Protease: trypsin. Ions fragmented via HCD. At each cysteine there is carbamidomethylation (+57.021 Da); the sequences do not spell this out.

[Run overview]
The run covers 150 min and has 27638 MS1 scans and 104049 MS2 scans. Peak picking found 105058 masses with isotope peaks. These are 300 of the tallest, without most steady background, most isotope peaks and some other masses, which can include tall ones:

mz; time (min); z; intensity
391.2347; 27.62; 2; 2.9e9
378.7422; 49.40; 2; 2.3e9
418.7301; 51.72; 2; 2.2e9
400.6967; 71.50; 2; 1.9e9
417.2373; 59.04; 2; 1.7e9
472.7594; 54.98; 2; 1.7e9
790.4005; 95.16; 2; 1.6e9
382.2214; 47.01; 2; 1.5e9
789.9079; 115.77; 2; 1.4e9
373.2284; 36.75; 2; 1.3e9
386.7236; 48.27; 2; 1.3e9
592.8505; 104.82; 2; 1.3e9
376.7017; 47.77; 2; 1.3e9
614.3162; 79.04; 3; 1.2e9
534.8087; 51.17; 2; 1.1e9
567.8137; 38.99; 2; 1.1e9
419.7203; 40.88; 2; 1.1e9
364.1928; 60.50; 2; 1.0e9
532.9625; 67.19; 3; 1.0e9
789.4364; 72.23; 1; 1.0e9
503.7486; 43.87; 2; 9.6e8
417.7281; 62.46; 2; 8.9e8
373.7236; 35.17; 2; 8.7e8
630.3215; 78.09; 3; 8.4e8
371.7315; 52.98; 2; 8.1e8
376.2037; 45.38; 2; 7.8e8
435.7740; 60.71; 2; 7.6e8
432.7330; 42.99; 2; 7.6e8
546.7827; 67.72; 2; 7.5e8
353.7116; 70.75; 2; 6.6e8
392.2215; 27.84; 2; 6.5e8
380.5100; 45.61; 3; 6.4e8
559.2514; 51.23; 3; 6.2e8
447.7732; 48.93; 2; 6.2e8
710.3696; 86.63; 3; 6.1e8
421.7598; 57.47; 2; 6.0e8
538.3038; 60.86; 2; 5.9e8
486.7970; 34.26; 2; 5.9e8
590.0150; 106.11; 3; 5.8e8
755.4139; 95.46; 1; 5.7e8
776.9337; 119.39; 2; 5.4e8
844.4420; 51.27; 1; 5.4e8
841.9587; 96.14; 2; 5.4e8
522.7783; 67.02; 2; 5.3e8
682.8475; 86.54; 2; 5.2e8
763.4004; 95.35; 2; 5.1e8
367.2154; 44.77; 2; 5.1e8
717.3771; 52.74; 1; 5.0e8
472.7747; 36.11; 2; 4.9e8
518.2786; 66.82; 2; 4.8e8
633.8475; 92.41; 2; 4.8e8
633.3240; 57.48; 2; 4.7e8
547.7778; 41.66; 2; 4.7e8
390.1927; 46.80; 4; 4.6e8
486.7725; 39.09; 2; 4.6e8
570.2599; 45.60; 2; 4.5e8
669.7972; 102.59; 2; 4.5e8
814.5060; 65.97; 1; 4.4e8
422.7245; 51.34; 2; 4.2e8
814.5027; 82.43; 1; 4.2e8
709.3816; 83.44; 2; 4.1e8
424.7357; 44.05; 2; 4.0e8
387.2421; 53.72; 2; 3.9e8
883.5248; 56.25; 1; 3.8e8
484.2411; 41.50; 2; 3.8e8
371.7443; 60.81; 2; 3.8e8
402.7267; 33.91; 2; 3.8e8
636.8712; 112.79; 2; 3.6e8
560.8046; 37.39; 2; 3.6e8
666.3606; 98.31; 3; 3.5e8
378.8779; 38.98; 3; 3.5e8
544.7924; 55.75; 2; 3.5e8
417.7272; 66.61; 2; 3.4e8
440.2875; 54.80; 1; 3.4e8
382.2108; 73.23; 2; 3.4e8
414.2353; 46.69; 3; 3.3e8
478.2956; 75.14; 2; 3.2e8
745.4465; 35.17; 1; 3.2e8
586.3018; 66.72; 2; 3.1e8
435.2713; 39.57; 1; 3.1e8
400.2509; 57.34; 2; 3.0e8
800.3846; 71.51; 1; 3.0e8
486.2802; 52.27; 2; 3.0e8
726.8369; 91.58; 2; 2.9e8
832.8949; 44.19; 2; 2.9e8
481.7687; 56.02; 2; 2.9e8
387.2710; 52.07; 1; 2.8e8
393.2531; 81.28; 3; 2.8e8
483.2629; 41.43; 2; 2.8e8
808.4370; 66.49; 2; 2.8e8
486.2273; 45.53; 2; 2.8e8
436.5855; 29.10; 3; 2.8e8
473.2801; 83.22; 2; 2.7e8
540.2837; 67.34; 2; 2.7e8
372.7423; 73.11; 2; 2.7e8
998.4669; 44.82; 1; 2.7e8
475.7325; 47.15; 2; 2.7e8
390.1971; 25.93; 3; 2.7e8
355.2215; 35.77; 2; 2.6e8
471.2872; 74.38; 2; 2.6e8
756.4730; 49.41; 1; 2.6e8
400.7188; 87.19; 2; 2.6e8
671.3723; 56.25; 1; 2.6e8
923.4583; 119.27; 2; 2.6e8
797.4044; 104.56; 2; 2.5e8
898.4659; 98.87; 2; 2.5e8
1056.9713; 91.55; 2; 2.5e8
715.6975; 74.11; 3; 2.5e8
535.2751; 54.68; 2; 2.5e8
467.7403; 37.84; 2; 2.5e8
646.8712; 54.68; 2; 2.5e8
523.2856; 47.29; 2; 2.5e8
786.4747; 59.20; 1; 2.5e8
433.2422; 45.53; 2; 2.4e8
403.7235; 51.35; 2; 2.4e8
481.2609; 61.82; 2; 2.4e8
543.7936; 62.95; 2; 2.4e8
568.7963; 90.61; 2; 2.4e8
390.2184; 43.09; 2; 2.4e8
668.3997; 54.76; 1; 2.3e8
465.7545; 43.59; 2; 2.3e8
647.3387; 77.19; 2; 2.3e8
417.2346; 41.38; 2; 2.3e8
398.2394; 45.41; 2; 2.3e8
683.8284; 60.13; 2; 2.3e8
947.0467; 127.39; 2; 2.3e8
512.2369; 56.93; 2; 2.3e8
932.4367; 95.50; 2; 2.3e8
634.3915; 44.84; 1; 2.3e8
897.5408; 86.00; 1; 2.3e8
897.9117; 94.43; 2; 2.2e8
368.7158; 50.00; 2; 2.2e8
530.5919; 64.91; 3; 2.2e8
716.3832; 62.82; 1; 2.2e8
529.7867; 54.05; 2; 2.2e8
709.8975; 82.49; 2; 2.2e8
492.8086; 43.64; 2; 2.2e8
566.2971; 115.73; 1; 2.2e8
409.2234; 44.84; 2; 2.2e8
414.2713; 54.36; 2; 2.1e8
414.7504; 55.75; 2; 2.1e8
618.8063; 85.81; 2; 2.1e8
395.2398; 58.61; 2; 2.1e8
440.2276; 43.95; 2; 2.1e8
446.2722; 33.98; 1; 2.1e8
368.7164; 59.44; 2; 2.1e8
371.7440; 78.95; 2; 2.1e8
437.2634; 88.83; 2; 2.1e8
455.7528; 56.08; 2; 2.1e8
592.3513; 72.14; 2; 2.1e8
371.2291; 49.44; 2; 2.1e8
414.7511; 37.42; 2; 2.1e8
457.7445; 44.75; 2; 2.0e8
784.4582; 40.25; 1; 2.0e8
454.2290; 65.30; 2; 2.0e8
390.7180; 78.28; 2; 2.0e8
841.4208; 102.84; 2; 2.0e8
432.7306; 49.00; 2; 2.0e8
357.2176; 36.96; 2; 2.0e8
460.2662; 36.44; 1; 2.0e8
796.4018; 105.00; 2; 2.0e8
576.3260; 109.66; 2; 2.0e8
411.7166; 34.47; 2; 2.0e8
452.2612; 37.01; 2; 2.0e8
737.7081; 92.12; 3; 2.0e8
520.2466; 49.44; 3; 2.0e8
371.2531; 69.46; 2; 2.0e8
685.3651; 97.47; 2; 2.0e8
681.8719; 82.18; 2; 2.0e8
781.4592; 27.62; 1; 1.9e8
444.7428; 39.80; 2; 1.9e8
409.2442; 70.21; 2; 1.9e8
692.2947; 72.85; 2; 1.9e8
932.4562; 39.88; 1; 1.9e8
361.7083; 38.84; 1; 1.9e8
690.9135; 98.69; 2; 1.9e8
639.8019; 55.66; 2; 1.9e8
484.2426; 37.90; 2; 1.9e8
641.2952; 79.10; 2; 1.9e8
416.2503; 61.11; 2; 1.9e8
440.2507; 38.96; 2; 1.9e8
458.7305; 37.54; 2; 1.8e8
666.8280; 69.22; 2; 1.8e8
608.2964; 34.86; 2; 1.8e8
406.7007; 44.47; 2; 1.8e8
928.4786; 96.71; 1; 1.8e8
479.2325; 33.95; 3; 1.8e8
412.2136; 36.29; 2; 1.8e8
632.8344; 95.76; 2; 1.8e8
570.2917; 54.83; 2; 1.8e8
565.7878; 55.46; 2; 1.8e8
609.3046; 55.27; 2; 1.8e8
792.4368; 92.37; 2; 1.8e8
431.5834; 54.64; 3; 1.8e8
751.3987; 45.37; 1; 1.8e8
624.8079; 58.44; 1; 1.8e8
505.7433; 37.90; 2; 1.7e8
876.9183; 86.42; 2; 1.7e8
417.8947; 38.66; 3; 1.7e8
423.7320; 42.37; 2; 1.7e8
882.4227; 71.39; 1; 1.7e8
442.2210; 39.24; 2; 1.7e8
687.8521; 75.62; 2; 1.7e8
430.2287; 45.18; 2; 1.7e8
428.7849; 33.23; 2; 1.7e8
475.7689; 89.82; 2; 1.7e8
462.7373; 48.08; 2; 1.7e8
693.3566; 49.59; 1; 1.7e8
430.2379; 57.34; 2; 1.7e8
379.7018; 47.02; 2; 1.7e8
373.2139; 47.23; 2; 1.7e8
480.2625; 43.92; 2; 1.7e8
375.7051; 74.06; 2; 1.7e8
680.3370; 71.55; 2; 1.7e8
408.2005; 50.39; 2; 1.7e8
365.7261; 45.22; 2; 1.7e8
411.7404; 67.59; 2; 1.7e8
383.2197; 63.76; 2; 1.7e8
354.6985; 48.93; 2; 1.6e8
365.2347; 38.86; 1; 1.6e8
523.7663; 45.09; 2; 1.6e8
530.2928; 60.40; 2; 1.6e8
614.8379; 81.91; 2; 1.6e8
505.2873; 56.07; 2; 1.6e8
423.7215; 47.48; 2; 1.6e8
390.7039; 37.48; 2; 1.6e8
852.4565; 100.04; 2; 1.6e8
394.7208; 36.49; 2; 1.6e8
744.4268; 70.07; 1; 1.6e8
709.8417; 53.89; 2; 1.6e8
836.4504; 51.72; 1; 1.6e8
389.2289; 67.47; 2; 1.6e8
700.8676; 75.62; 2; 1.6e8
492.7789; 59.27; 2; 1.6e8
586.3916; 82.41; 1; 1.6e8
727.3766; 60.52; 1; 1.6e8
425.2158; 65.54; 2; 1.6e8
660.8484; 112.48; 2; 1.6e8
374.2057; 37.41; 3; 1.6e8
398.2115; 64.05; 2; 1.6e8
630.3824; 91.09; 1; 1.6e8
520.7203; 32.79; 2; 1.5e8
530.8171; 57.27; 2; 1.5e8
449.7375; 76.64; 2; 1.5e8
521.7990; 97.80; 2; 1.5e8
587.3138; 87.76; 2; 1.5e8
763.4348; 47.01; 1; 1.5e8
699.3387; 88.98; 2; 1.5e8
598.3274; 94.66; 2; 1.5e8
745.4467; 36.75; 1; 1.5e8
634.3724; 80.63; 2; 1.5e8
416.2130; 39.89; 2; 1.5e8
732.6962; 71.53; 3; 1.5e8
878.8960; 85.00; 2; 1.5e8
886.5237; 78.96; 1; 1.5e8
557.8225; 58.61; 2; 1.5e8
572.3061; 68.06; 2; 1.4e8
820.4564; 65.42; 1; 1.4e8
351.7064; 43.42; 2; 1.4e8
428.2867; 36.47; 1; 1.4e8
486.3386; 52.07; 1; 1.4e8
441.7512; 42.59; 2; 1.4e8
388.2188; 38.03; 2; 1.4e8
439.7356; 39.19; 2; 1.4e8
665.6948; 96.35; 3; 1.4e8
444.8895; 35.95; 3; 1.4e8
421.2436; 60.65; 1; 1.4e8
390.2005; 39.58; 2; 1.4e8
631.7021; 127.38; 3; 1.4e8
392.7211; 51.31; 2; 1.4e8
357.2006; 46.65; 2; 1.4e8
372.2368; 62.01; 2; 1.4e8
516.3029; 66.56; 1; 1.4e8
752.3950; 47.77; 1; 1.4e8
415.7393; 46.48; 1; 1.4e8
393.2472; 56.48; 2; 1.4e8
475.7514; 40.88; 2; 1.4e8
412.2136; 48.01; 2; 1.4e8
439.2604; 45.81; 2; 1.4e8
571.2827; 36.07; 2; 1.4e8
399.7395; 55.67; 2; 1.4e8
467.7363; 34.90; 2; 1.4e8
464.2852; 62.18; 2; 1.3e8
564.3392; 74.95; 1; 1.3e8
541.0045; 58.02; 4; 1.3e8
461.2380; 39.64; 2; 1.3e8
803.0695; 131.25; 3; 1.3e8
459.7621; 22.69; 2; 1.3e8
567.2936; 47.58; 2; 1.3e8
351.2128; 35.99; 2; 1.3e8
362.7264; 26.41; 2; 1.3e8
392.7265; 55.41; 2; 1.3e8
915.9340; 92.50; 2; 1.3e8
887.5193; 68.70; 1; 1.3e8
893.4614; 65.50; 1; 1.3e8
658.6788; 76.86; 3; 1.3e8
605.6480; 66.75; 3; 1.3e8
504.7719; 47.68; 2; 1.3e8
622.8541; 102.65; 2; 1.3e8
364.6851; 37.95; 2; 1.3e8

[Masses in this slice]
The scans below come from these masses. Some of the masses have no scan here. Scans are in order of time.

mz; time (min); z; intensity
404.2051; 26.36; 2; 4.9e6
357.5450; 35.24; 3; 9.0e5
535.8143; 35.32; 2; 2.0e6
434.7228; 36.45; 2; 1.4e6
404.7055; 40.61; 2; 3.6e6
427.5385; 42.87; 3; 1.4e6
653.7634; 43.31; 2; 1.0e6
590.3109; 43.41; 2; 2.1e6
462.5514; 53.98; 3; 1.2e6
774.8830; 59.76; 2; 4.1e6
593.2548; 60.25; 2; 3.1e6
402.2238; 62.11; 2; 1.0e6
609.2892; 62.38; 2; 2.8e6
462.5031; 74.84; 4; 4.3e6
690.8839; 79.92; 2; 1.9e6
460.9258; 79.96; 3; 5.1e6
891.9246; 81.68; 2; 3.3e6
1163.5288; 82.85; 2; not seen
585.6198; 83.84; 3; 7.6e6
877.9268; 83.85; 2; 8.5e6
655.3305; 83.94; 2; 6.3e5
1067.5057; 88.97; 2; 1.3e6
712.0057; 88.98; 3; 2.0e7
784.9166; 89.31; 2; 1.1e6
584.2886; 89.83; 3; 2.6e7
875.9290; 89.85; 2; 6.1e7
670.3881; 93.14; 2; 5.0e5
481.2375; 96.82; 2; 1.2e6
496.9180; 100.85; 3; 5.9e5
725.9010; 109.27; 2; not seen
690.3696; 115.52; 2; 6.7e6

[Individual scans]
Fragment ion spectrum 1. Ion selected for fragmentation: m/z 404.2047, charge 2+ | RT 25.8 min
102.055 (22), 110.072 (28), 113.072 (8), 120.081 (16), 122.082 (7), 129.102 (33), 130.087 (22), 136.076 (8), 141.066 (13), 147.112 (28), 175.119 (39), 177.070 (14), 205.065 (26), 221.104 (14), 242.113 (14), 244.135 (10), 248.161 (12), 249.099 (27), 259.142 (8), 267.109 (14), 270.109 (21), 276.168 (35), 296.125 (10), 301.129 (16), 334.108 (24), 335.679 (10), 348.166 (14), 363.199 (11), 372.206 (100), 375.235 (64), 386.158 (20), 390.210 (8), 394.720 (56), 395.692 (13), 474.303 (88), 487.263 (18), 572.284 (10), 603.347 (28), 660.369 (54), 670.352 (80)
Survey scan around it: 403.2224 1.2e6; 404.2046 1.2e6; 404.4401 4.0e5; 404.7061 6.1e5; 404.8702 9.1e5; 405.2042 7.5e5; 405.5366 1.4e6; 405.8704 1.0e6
Peptide matches: {"M(+15.99)GEVVTR": "99%"}
Assignments:
mz,ion
175.119,y1+
276.168,y2+
375.235,y3+
474.303,y4+
603.347,y5+
660.369,y6+
205.065,b2+
334.108,b3+
259.142,y2-NH3+
141.066,b2-CH4SO+
270.109,b3-CH4SO+
177.070,a2+
372.206,parent-CH4SO++
395.692,parent-NH3++
102.055,imm E

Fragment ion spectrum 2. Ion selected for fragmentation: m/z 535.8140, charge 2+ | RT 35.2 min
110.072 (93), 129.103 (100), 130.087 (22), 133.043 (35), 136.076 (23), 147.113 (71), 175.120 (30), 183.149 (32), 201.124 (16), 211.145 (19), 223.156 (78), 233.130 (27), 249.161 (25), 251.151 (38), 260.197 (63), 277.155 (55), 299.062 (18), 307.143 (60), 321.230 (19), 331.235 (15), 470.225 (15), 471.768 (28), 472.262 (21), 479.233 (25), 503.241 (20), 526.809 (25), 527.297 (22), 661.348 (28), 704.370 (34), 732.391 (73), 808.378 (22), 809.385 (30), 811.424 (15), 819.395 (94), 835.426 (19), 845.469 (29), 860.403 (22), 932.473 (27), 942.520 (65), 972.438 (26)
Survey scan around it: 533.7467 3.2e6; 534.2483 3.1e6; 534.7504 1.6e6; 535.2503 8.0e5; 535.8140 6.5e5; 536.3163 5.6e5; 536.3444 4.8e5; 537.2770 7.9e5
Peptide matches: {"KPIAGASDALK": "99%"}
Assignments:
mz,ion
147.113,y1+
260.197,y2+
331.235,y3+
661.348,y7+
732.391,y8+
845.469,y9+
942.520,y10+
471.768,y10++
811.424,b9+
129.103,y1-H2O+
130.087,y1-NH3+
321.230,b3-H2O+
526.809,parent-H2O++
527.297,parent-NH3++

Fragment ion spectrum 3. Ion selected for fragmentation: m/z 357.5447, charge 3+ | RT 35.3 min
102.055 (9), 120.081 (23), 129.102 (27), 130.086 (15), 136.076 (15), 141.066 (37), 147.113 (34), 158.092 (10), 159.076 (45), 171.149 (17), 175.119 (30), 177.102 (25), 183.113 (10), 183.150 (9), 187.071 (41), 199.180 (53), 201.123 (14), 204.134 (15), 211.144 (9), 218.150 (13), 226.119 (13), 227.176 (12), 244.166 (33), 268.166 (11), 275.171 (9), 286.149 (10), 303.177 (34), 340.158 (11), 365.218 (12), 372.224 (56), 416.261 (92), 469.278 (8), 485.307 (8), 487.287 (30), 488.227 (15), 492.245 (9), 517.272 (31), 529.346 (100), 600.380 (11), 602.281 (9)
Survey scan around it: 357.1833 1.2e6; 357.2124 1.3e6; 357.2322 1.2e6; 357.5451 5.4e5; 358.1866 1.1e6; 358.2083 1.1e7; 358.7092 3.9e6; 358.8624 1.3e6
Peptide matches: none found

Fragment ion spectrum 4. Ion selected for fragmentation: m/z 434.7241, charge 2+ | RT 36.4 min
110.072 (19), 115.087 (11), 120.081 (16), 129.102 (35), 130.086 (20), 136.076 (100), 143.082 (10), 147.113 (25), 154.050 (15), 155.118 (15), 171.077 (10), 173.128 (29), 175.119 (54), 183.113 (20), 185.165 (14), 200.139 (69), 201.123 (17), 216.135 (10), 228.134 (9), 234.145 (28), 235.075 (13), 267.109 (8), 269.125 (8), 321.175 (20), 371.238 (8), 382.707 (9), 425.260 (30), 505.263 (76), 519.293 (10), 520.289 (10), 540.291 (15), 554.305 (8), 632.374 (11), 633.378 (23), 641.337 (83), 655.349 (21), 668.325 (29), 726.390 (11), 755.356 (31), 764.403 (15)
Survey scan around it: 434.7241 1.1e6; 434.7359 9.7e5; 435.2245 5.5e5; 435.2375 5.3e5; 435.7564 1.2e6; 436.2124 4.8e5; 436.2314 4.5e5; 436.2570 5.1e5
Peptide matches: {"LSYPSSSK": "99%"}
Assignments:
mz,ion
147.113,y1+
234.145,y2+
321.175,y3+
505.263,y5+
668.325,y6+
755.356,y7+
201.123,b2+
129.102,y1-H2O+
130.086,y1-NH3+
216.135,y2-H2O+
183.113,b2-H2O+
173.128,a2+
136.076,imm Y

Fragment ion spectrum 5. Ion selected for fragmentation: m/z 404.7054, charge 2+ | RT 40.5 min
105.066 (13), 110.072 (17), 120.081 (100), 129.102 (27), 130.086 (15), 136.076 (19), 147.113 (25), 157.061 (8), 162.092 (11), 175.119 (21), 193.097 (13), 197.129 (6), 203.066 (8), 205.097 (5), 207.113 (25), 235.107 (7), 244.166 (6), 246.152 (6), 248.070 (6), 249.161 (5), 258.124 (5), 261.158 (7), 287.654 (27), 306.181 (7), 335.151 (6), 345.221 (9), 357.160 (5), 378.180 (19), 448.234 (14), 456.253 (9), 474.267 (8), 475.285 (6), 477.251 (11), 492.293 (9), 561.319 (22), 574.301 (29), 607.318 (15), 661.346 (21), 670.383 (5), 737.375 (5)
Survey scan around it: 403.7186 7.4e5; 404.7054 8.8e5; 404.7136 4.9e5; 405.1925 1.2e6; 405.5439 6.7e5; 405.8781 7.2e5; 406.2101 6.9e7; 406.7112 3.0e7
Peptide matches: {"FSPVCAK": "98%"}
Assignments:
mz,ion
147.113,y1+
378.180,y3+
477.251,y4+
574.301,y5+
287.654,y5++
235.107,b2+
129.102,y1-H2O+
130.086,y1-NH3+
207.113,a2+
197.129,internal PV
357.160,internal PVC
120.081,imm F

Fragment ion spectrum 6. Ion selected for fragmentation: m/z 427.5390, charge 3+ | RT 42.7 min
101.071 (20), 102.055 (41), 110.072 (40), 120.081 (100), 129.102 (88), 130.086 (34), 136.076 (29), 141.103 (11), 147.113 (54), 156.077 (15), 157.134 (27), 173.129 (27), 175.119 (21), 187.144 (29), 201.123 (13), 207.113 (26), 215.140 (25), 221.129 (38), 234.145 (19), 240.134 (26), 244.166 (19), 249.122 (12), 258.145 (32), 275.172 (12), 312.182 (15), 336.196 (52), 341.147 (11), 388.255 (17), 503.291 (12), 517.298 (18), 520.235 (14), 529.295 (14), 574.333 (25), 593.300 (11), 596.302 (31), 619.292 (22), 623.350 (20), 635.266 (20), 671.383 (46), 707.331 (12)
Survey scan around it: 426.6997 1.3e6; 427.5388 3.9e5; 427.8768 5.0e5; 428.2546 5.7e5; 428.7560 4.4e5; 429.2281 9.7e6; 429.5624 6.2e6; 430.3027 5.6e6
Peptide matches: {"KEFDDEELQK": "99%"}
Assignments:
mz,ion
147.113,y1+
275.172,y2+
388.255,y3+
517.298,y4+
258.145,b2+
520.235,b4+
635.266,b5+
129.102,y1-H2O+
130.086,y1-NH3+
240.134,b2-H2O+
101.071,imm Q
102.055,imm E
120.081,imm F

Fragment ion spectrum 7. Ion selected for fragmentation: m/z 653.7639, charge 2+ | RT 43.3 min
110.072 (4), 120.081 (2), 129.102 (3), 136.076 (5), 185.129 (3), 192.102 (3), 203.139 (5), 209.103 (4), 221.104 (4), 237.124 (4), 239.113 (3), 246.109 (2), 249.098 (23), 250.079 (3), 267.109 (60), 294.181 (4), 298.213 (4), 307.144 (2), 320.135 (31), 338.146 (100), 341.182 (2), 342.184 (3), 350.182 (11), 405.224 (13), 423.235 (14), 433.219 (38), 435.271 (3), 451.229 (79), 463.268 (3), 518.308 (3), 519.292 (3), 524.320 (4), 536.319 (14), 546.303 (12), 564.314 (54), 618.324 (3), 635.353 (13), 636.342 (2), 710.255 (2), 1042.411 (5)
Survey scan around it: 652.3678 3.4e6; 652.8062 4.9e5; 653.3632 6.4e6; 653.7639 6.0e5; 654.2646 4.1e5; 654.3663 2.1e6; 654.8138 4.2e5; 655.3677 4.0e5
Peptide matches: {"YTGFQCQDCK": "90%"}
Assignments:
mz,ion
307.144,y2+
710.255,y5+
1042.411,y8+
129.102,y1-H2O+
237.124,a2+
120.081,imm F
136.076,imm Y

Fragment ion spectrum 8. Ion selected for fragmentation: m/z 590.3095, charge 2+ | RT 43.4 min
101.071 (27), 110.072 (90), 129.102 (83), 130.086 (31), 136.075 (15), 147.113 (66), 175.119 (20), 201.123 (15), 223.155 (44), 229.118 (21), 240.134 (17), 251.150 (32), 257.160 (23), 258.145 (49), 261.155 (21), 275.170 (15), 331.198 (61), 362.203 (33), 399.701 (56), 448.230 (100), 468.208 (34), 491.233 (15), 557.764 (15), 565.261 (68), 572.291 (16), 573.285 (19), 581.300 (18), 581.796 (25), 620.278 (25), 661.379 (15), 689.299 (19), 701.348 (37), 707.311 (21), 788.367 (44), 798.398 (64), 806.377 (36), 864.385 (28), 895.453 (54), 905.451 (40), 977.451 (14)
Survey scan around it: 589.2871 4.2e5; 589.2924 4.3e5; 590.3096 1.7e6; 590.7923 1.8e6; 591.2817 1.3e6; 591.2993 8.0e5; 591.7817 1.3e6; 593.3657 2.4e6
Peptide matches: {"LNGN(-17.03)HTSVVQK": "40%", "LN(-17.03)GNHTSVVQK": "30%"}
The fragments leave the site open.
Assignments, assuming the first:
mz,ion
147.113,y1+
275.170,y2+
661.379,y6+
331.198,y6++
895.453,y8+
448.230,y8++
620.278,b6+
707.311,b7+
806.377,b8+
905.451,b9+
129.102,y1-H2O+
130.086,y1-NH3+
258.145,y2-NH3+
689.299,b7-H2O+
788.367,b8-H2O+
257.160,a3+
581.300,parent-H2O++
581.796,parent-NH3++
101.071,imm Q
110.072,imm H

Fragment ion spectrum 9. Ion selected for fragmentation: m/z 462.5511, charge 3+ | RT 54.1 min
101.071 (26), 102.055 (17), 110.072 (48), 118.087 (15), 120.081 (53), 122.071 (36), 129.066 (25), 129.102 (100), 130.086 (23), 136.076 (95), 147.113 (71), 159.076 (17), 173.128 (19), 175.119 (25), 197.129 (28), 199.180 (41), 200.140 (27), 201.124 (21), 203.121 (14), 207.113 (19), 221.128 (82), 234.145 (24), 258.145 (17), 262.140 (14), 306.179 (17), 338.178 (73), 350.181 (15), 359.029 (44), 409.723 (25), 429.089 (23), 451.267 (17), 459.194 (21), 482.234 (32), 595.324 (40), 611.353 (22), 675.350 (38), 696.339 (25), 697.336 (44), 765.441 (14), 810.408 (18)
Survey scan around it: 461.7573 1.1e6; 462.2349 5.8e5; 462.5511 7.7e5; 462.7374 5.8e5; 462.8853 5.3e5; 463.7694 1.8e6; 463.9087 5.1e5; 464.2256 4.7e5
Peptide matches: {"TGGTQTDLFTCGK": "60%"}
Assignments:
mz,ion
147.113,y1+
159.076,b2+
129.102,y1-H2O+
130.086,y1-NH3+
101.071,imm Q
120.081,imm F

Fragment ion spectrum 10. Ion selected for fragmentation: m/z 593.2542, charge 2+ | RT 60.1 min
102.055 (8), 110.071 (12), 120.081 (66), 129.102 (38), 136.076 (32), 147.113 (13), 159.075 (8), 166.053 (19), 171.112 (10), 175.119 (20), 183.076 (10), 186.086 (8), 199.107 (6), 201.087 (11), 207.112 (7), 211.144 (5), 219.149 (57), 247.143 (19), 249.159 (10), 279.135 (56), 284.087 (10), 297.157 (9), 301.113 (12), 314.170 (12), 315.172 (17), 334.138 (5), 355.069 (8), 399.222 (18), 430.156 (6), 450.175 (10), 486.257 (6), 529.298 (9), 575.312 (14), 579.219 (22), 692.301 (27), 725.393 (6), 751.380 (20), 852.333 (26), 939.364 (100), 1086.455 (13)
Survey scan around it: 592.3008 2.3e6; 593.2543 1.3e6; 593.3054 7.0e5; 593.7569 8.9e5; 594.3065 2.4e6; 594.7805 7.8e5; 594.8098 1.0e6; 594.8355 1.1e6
Peptide matches: {"VFSCLECDR": "99%"}
Assignments:
mz,ion
175.119,y1+
450.175,y3+
579.219,y4+
692.301,y5+
852.333,y6+
939.364,y7+
247.143,b2+
219.149,a2+
102.055,imm E
120.081,imm F

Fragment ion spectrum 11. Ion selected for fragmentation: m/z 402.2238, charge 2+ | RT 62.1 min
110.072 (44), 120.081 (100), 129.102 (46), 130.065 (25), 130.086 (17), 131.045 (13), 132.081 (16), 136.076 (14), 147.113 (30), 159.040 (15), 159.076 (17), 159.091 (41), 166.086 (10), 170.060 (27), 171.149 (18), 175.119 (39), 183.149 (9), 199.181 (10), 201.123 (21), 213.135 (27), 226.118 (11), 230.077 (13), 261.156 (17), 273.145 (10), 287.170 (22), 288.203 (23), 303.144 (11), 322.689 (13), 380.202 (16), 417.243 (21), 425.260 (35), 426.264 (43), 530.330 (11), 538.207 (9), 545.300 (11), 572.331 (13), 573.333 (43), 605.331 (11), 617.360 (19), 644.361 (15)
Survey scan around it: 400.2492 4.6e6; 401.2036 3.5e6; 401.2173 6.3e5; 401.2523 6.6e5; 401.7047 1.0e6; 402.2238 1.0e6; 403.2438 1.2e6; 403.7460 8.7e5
Peptide matches: {"WSIGVNK": "99%"}
Assignments:
mz,ion
147.113,y1+
261.156,y2+
417.243,y4+
530.330,y5+
617.360,y6+
129.102,y1-H2O+
130.086,y1-NH3+
159.091,imm W

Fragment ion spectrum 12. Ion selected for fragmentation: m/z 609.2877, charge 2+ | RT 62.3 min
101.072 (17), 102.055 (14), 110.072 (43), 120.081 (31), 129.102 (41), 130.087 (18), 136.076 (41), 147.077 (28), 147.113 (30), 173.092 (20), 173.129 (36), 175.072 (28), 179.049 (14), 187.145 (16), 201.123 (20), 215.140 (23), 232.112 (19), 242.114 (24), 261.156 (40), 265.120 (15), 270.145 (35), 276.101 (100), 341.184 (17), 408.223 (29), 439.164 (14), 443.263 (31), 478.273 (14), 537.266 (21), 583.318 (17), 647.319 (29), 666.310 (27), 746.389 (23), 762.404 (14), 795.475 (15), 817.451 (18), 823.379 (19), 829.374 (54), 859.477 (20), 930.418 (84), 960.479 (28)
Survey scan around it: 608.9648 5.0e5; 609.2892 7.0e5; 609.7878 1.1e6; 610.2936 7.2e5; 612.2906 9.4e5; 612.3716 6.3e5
Peptide matches: {"SSITYEEFNK": "99%"}
Assignments:
mz,ion
147.113,y1+
261.156,y2+
408.223,y3+
537.266,y4+
666.310,y5+
829.374,y6+
930.418,y7+
175.072,b2+
129.102,y1-H2O+
130.087,y1-NH3+
270.145,b3-H2O+
147.077,a2+
173.129,internal SI-CO
187.145,internal IT-CO
201.123,internal SI
215.140,internal IT
265.120,internal TY
102.055,imm E
120.081,imm F
136.076,imm Y

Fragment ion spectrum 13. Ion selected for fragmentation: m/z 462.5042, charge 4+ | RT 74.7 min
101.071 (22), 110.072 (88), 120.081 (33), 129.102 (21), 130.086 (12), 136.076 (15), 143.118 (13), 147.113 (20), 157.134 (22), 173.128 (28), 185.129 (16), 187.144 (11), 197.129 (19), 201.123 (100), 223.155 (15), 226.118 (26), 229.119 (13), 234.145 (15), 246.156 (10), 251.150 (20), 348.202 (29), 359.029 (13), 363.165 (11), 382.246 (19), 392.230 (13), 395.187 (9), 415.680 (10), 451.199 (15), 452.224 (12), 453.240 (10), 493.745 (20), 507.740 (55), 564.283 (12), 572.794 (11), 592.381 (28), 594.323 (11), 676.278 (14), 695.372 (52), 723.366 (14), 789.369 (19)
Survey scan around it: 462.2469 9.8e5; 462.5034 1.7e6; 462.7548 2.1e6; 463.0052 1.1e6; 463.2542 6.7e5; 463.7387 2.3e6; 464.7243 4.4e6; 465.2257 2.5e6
Peptide matches: {"LASDHQHPQLQPIHIL": "90%"}
Assignments:
mz,ion
382.246,y3+
592.381,y5+
185.129,b2+
789.369,b7+
395.187,b7++
507.740,b9++
564.283,b10++
157.134,a2+
348.202,internal PIH
101.071,imm Q
110.072,imm H

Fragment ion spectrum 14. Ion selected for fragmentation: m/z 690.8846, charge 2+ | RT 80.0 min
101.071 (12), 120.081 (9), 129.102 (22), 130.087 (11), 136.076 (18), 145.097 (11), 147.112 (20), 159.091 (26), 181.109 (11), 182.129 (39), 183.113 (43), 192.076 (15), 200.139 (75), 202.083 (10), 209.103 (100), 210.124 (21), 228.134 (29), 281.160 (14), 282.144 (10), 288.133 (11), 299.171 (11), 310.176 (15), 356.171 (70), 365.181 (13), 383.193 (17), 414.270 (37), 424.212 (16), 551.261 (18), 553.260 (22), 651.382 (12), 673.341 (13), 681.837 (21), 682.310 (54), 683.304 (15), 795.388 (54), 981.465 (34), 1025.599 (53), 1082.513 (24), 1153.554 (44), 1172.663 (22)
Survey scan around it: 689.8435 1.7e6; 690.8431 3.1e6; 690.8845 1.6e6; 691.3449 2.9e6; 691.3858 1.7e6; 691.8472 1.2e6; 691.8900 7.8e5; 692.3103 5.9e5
Peptide matches: {"AHFPINVNIVEK": "70%"}
Assignments:
mz,ion
147.112,y1+
1025.599,y9+
1172.663,y10+
209.103,b2+
356.171,b3+
129.102,y1-H2O+
130.087,y1-NH3+
181.109,a2+
651.382,internal PINVNI
120.081,imm F

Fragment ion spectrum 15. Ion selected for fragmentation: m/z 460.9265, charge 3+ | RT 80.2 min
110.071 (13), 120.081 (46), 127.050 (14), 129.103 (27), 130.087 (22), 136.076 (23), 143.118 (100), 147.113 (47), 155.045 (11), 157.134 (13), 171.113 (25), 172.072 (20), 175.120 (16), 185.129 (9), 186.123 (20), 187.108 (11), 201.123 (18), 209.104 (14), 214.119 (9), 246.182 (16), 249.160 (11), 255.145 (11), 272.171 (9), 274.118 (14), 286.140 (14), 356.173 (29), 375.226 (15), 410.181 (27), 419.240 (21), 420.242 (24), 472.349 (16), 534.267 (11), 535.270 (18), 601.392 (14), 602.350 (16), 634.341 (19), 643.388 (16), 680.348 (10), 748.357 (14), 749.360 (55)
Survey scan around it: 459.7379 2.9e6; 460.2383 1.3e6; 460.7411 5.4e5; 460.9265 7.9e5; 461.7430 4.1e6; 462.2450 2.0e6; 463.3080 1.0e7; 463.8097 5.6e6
Peptide matches: {"AHFPINVNIVEK": "98%"}
Assignments:
mz,ion
147.113,y1+
375.226,y3+
602.350,y5+
209.104,b2+
356.173,b3+
680.348,b6+
129.103,y1-H2O+
130.087,y1-NH3+
110.071,imm H
120.081,imm F

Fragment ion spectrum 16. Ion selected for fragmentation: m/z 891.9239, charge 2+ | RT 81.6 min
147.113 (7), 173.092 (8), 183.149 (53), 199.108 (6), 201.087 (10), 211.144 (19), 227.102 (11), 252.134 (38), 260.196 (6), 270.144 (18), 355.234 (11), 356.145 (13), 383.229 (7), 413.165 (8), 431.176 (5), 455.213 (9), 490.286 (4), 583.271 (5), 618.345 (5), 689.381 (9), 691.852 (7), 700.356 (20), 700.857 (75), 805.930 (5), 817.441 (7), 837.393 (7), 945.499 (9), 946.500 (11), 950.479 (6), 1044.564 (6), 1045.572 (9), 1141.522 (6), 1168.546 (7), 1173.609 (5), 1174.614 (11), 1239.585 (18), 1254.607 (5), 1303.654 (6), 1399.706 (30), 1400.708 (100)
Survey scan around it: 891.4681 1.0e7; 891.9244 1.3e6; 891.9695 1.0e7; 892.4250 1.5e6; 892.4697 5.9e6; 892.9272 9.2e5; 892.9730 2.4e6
Peptide matches: {"AEETIAW(+31.99)LDSNTTATK": "40%"}
Assignments:
mz,ion
147.113,y1+
837.393,y8+
950.479,y9+
1168.546,y10+
1239.585,y11+
201.087,b2+
431.176,b4+
413.165,b4-H2O+
173.092,a2+

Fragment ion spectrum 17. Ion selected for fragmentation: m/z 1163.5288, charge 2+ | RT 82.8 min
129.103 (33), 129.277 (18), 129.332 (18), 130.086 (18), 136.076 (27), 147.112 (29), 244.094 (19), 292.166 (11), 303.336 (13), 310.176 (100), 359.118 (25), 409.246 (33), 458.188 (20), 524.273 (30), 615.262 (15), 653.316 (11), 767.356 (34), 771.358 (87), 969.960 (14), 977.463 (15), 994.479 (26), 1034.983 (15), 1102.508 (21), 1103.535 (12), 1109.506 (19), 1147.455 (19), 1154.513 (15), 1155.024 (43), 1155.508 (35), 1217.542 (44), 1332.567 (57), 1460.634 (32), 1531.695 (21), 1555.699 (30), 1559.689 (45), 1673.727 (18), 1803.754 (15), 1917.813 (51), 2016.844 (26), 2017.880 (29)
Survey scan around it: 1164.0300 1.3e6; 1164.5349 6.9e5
Peptide matches: {"(+42.01)-SEENLRPAYDDQVNEDVYK": "99%"}
Assignments:
mz,ion
147.112,y1+
310.176,y2+
409.246,y3+
524.273,y4+
653.316,y5+
767.356,y6+
994.479,y8+
1109.506,y9+
1555.699,y13+
969.960,y16++
615.262,b5+
771.358,b6+
1102.508,b9+
1217.542,b10+
1332.567,b11+
1460.634,b12+
1559.689,b13+
1673.727,b14+
1917.813,b16+
2016.844,b17+
129.103,y1-H2O+
130.086,y1-NH3+
292.166,y2-H2O+
977.463,y8-NH3+
1531.695,a13+
1154.513,parent-H2O++
1155.024,parent-NH3++
244.094,internal EN
359.118,internal DDQ
458.188,internal DDQV
136.076,imm Y

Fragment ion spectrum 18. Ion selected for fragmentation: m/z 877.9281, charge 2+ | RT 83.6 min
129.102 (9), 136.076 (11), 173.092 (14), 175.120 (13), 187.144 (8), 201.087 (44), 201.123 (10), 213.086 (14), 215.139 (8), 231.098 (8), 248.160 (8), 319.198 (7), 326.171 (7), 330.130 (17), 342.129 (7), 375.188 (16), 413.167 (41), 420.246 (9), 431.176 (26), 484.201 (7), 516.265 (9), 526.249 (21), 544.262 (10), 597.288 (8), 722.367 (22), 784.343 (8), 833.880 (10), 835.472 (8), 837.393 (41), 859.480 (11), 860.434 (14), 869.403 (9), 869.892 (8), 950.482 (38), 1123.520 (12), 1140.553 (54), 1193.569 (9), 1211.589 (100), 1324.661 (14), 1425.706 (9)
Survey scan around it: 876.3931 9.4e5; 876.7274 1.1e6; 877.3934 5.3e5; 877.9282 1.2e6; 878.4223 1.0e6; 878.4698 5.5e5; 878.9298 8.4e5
Peptide matches: {"AEETIAW(+3.99)LDSNTTATK": "90%"}
Assignments:
mz,ion
248.160,y2+
319.198,y3+
420.246,y4+
722.367,y7+
837.393,y8+
950.482,y9+
1140.553,y10+
1211.589,y11+
1324.661,y12+
1425.706,y13+
201.087,b2+
330.130,b3+
431.176,b4+
544.262,b5+
129.102,y1-H2O+
1123.520,y10-NH3+
1193.569,y11-H2O+
413.167,b4-H2O+
526.249,b5-H2O+
597.288,b6-H2O+
173.092,a2+
516.265,a5+
869.403,parent-NH3++
187.144,internal TI-CO
213.086,internal ET-H2O
215.139,internal TI
231.098,internal ET
375.188,internal TTAT

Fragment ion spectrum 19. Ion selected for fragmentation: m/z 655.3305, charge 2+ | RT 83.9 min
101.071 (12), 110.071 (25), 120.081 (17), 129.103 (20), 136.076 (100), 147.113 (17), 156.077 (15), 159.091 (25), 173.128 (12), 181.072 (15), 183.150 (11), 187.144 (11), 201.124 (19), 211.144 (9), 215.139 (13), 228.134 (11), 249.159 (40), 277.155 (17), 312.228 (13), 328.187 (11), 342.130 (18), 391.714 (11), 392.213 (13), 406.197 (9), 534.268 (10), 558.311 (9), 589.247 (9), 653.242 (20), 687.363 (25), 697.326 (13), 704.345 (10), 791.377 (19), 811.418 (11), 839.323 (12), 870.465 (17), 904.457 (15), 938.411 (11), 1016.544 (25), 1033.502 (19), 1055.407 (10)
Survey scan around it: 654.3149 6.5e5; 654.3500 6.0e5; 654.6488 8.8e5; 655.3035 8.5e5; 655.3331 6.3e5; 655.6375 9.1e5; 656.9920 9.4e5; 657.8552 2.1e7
Peptide matches: {"LYELSAEDLEK": "99%"}
Assignments:
mz,ion
147.113,y1+
704.345,y6+
791.377,y7+
904.457,y8+
1033.502,y9+
277.155,b2+
406.197,b3+
129.103,y1-H2O+
249.159,a2+
136.076,imm Y

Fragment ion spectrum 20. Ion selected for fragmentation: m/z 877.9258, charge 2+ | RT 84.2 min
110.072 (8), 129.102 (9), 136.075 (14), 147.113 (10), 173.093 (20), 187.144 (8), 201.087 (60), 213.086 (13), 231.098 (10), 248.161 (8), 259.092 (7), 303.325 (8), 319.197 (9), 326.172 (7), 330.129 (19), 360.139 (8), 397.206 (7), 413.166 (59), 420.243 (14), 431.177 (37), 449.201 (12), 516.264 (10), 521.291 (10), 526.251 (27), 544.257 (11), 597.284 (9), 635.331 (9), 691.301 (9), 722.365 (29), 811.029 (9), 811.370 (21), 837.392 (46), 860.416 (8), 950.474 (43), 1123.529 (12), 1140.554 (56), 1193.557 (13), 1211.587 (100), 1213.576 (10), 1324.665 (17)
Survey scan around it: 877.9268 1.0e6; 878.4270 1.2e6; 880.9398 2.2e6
Same precursor as scan 18. Shared peaks include scan 18's y3+, y4+, y7+, y8+, y9+, y10+, y11+ and y12+.
Peptide matches: {"AEETIAW(+3.99)LDSNTTATK": "90%"}
Assignments:
mz,ion
147.113,y1+
248.161,y2+
319.197,y3+
420.243,y4+
521.291,y5+
635.331,y6+
722.365,y7+
837.392,y8+
950.474,y9+
1140.554,y10+
1211.587,y11+
1324.665,y12+
201.087,b2+
330.129,b3+
431.177,b4+
544.257,b5+
129.102,y1-H2O+
1123.529,y10-NH3+
413.166,b4-H2O+
526.251,b5-H2O+
597.284,b6-H2O+
173.093,a2+
516.264,a5+
213.086,internal ET-H2O
231.098,internal ET
259.092,internal EE
360.139,internal EET

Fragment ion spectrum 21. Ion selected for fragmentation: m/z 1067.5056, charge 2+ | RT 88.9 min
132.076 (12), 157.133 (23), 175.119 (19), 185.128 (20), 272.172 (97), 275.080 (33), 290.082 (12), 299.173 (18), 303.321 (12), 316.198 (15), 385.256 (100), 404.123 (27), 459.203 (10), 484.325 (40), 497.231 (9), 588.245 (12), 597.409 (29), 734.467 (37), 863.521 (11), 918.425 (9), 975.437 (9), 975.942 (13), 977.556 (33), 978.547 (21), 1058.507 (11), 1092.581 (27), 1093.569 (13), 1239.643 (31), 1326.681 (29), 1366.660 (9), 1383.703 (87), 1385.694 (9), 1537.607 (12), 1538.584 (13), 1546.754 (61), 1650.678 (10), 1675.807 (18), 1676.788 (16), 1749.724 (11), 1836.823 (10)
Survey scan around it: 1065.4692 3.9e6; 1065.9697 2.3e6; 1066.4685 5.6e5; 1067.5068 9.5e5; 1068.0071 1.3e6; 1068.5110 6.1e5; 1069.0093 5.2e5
Peptide matches: {"AINCEYGSFDNEHLVLPR": "99%"}
Assignments:
mz,ion
175.119,y1+
272.172,y2+
385.256,y3+
484.325,y4+
597.409,y5+
734.467,y6+
977.556,y8+
1092.581,y9+
1239.643,y10+
1326.681,y11+
1383.703,y12+
1546.754,y13+
1675.807,y14+
918.425,y15++
975.437,y16++
185.128,b2+
299.173,b3+
459.203,b4+
588.245,b5+
1537.607,b13+
1650.678,b14+
1366.660,y12-NH3+
157.133,a2+
1058.507,parent-H2O++
275.080,internal NC
290.082,internal CE
404.123,internal NCE
975.942,y16++ isotope

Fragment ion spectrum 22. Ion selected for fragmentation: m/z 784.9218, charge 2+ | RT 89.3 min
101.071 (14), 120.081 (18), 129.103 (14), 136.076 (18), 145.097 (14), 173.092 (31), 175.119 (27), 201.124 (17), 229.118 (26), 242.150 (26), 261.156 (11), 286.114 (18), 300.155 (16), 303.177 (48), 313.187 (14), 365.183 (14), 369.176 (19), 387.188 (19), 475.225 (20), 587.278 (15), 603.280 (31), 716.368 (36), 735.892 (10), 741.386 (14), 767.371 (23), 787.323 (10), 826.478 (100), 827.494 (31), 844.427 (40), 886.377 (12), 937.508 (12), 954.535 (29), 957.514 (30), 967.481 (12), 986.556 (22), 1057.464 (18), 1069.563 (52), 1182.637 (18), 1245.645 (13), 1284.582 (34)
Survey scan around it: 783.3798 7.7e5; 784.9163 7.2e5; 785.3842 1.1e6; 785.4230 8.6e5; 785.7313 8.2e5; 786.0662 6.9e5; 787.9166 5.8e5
Peptide matches: {"LDASLDQPQEALIR": "99%"}
Assignments:
mz,ion
175.119,y1+
826.478,y7+
954.535,y8+
1069.563,y9+
1182.637,y10+
229.118,b2+
300.155,b3+
387.188,b4+
937.508,y8-NH3+
369.176,b4-H2O+
201.124,a2+
101.071,imm Q

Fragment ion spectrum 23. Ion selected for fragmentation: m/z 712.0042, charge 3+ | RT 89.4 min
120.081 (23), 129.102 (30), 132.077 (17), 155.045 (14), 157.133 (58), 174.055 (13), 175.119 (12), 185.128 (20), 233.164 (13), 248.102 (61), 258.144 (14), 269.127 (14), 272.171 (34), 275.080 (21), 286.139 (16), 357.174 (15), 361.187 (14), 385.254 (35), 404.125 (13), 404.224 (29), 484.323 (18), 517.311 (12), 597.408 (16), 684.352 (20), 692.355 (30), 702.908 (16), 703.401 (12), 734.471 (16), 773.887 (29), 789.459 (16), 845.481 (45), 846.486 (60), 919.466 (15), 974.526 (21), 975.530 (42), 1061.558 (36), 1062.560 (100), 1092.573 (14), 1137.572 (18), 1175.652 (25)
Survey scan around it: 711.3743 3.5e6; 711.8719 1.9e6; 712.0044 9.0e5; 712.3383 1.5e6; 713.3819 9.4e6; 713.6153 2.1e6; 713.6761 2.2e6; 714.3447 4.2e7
The same neutral mass as scan 21, in a different charge state. Shared peaks include that scan's b2+, y1+, y2+, y3+, y4+, y5+, y6+ and y9+.
Peptide matches: {"AINCEYGSFDNEHLVLPR": "99%"}
Assignments:
mz,ion
175.119,y1+
272.171,y2+
385.254,y3+
484.323,y4+
597.408,y5+
734.471,y6+
1092.573,y9+
692.355,y12++
773.887,y13++
185.128,b2+
846.486,y7-NH3+
157.133,a2+
404.125,internal NCE
120.081,imm F

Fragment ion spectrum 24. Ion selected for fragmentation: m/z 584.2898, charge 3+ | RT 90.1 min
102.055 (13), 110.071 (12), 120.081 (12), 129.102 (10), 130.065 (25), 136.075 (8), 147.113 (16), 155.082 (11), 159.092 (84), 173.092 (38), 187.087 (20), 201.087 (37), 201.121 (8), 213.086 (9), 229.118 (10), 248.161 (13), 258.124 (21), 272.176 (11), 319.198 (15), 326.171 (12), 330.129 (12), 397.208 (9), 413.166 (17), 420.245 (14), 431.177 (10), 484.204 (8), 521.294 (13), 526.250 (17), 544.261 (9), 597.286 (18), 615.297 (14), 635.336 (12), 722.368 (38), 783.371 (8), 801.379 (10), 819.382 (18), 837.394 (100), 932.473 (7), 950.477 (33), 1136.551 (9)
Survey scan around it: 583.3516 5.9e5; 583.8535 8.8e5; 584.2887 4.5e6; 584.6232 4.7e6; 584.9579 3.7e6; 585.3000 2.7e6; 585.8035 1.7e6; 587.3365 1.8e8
Compared with scan 20, the neutral mass is about 3.99 Da lighter. Shared peaks include scan 20's y2+, y3+, y4+, y5+, y6+, y7+, y8+ and y9+. Moved by the same mass: that scan's y10+ to 1136.551.
Peptide matches: {"AEETIAWLDSNTTATK": "99%"}
Assignments:
mz,ion
147.113,y1+
248.161,y2+
319.198,y3+
420.245,y4+
521.294,y5+
635.336,y6+
722.368,y7+
837.394,y8+
950.477,y9+
1136.551,y10+
201.087,b2+
330.129,b3+
431.177,b4+
544.261,b5+
615.297,b6+
801.379,b7+
129.102,y1-H2O+
819.382,y8-H2O+
932.473,y9-H2O+
413.166,b4-H2O+
526.250,b5-H2O+
597.286,b6-H2O+
783.371,b7-H2O+
173.092,a2+
229.118,internal LD
258.124,internal AW
102.055,imm E
159.092,imm W

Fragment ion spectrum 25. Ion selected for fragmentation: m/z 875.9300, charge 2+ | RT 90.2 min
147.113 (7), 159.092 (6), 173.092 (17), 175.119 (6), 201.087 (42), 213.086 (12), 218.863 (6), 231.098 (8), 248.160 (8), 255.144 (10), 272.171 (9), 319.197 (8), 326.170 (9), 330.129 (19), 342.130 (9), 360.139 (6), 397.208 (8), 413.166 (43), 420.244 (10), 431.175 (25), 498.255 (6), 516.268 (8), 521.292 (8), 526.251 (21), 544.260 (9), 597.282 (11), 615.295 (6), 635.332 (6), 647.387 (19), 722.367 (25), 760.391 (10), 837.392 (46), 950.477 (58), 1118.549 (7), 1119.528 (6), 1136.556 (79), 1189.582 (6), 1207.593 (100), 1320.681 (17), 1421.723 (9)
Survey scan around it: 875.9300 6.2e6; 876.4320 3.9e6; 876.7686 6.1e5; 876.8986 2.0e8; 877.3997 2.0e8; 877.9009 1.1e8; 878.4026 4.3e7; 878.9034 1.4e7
The same neutral mass as scan 24, in a different charge state and at about the same time. Recurring here: scan 24's y3+, y4+, y5+, y6+, y7+, y8+, y9+ and y10+.
Peptide matches: {"AEETIAWLDSNTTATK": "99%"}
Assignments:
mz,ion
147.113,y1+
248.160,y2+
319.197,y3+
420.244,y4+
521.292,y5+
635.332,y6+
722.367,y7+
837.392,y8+
950.477,y9+
1136.556,y10+
1207.593,y11+
1320.681,y12+
1421.723,y13+
201.087,b2+
330.129,b3+
431.175,b4+
544.260,b5+
615.295,b6+
1118.549,y10-H2O+
1119.528,y10-NH3+
1189.582,y11-H2O+
413.166,b4-H2O+
526.251,b5-H2O+
597.282,b6-H2O+
173.092,a2+
516.268,a5+
213.086,internal ET-H2O
231.098,internal ET
342.130,internal EET-H2O
360.139,internal EET
159.092,imm W

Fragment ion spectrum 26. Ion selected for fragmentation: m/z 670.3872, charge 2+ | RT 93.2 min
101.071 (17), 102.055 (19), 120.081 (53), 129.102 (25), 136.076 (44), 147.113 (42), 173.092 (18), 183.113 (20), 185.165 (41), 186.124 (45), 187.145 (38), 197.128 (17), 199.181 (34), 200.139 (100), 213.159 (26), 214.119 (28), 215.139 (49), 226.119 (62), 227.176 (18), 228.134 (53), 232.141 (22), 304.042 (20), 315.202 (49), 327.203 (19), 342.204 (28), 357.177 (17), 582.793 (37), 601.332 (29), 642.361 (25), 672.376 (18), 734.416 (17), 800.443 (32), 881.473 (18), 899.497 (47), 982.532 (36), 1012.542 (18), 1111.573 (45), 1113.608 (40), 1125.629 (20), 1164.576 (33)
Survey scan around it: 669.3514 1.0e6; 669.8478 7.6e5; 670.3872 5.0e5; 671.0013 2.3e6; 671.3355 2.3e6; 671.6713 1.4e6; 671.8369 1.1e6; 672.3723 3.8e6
Peptide matches: {"ILDVVQQAANLR": "85%"}
Assignments:
mz,ion
672.376,y6+
800.443,y7+
899.497,y8+
1113.608,y10+
227.176,b2+
342.204,b3+
199.181,a2+
101.071,imm Q

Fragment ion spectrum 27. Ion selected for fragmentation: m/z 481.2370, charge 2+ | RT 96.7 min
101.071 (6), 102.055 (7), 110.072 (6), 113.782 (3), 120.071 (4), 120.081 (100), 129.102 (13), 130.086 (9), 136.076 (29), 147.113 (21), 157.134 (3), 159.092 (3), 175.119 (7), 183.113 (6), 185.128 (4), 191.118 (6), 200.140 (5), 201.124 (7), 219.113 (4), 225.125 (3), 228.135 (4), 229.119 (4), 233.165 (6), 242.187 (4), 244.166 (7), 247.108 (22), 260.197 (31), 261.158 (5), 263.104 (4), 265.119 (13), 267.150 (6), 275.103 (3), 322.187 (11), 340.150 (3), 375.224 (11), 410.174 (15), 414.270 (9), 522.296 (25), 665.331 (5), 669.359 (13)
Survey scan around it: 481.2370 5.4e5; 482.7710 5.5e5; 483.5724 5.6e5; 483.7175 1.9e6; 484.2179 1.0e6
Peptide matches: {"EYFFDLK": "98%"}
Assignments:
mz,ion
147.113,y1+
260.197,y2+
375.224,y3+
522.296,y4+
669.359,y5+
129.102,y1-H2O+
130.086,y1-NH3+
242.187,y2-H2O+
275.103,b2-H2O+
102.055,a1+
265.119,a2+
201.124,internal DL-CO
229.119,internal DL
263.104,internal FD
410.174,internal FFD
120.081,imm F
136.076,imm Y

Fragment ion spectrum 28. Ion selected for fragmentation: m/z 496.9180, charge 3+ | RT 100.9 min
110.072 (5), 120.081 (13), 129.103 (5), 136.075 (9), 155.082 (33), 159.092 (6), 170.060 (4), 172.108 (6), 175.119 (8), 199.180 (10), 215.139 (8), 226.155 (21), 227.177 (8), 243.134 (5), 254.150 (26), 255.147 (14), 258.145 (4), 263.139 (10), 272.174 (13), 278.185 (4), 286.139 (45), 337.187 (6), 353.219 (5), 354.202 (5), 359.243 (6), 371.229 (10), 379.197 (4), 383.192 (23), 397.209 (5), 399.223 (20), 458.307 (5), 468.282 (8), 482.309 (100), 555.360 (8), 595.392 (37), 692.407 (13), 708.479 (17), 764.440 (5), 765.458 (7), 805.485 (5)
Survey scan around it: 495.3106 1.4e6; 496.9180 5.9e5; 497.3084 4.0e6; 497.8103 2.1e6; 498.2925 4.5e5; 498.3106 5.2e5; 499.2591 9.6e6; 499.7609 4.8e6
Peptide matches: {"NCLHFDFPVALR": "90%"}
Assignments:
mz,ion
175.119,y1+
359.243,y3+
458.307,y4+
555.360,y5+
278.185,y5++
110.072,imm H
120.081,imm F

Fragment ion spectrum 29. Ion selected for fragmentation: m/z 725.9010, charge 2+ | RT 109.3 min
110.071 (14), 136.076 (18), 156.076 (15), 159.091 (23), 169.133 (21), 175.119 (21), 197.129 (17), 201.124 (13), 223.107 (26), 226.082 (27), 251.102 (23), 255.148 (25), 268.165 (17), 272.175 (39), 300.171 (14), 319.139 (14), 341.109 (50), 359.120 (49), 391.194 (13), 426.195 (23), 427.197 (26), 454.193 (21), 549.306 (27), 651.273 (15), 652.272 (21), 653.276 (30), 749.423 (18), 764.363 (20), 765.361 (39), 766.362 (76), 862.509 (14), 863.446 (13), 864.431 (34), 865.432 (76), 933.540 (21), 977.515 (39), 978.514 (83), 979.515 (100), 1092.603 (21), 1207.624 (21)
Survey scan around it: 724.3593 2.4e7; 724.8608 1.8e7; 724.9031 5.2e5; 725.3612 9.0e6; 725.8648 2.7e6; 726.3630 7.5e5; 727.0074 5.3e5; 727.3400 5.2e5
Peptide matches: {"SYAPVAISLPAFSK": "80%"}
Assignments:
mz,ion
549.306,y5+
749.423,y7+
862.509,y8+
933.540,y9+
251.102,b2+
223.107,a2+
136.076,imm Y

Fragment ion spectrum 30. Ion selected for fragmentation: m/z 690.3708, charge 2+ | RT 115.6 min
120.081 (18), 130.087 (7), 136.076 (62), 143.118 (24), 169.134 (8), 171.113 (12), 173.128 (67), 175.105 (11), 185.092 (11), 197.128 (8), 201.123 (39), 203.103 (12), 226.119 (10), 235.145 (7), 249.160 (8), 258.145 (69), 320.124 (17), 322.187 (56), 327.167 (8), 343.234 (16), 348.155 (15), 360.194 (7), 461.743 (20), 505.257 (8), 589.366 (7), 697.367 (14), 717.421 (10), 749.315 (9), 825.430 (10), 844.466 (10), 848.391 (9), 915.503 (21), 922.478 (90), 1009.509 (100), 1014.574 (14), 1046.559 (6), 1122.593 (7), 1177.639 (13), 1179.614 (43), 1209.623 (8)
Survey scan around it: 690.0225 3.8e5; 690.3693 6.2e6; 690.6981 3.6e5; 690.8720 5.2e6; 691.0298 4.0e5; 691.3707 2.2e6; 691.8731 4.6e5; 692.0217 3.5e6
Peptide matches: {"SLGISPQFLDFR": "99%"}
Assignments:
mz,ion
322.187,y2+
697.367,y5+
825.430,y6+
922.478,y7+
461.743,y7++
1009.509,y8+
505.257,y8++
1122.593,y9+
1179.614,y10+
201.123,b2+
258.145,b3+
173.128,a2+
143.118,internal LG-CO
171.113,internal LG
185.092,internal SP
226.119,internal PQ
120.081,imm F

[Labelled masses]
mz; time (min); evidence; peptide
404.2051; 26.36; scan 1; M(+15.99)GEVVTR
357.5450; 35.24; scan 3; not assigned
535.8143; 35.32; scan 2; KPIAGASDALK
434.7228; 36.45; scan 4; LSYPSSSK
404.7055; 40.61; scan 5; FSPVCAK
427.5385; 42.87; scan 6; KEFDDEELQK
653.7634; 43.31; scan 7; YTGFQCQDCK
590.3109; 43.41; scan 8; LNGN(-17.03)HTSVVQK (only a guess)
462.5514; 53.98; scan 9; TGGTQTDLFTCGK (uncertain)
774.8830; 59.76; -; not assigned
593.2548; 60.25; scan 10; VFSCLECDR
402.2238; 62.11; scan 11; WSIGVNK
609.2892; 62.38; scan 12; SSITYEEFNK
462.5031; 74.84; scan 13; LASDHQHPQLQPIHIL
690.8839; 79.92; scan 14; AHFPINVNIVEK (uncertain)
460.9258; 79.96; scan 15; AHFPINVNIVEK
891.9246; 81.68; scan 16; AEETIAW(+31.99)LDSNTTATK (only a guess)
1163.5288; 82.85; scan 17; (+42.01)-SEENLRPAYDDQVNEDVYK
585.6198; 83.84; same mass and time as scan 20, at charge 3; AEETIAW(+3.99)LDSNTTATK
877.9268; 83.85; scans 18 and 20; AEETIAW(+3.99)LDSNTTATK
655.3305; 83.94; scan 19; LYELSAEDLEK
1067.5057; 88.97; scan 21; AINCEYGSFDNEHLVLPR
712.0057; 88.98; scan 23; AINCEYGSFDNEHLVLPR
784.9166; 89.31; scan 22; LDASLDQPQEALIR
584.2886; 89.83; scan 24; AEETIAWLDSNTTATK
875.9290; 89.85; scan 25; AEETIAWLDSNTTATK
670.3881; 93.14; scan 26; ILDVVQQAANLR
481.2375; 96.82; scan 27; EYFFDLK
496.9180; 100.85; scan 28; NCLHFDFPVALR
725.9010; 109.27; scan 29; SYAPVAISLPAFSK (uncertain)
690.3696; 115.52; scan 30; SLGISPQFLDFR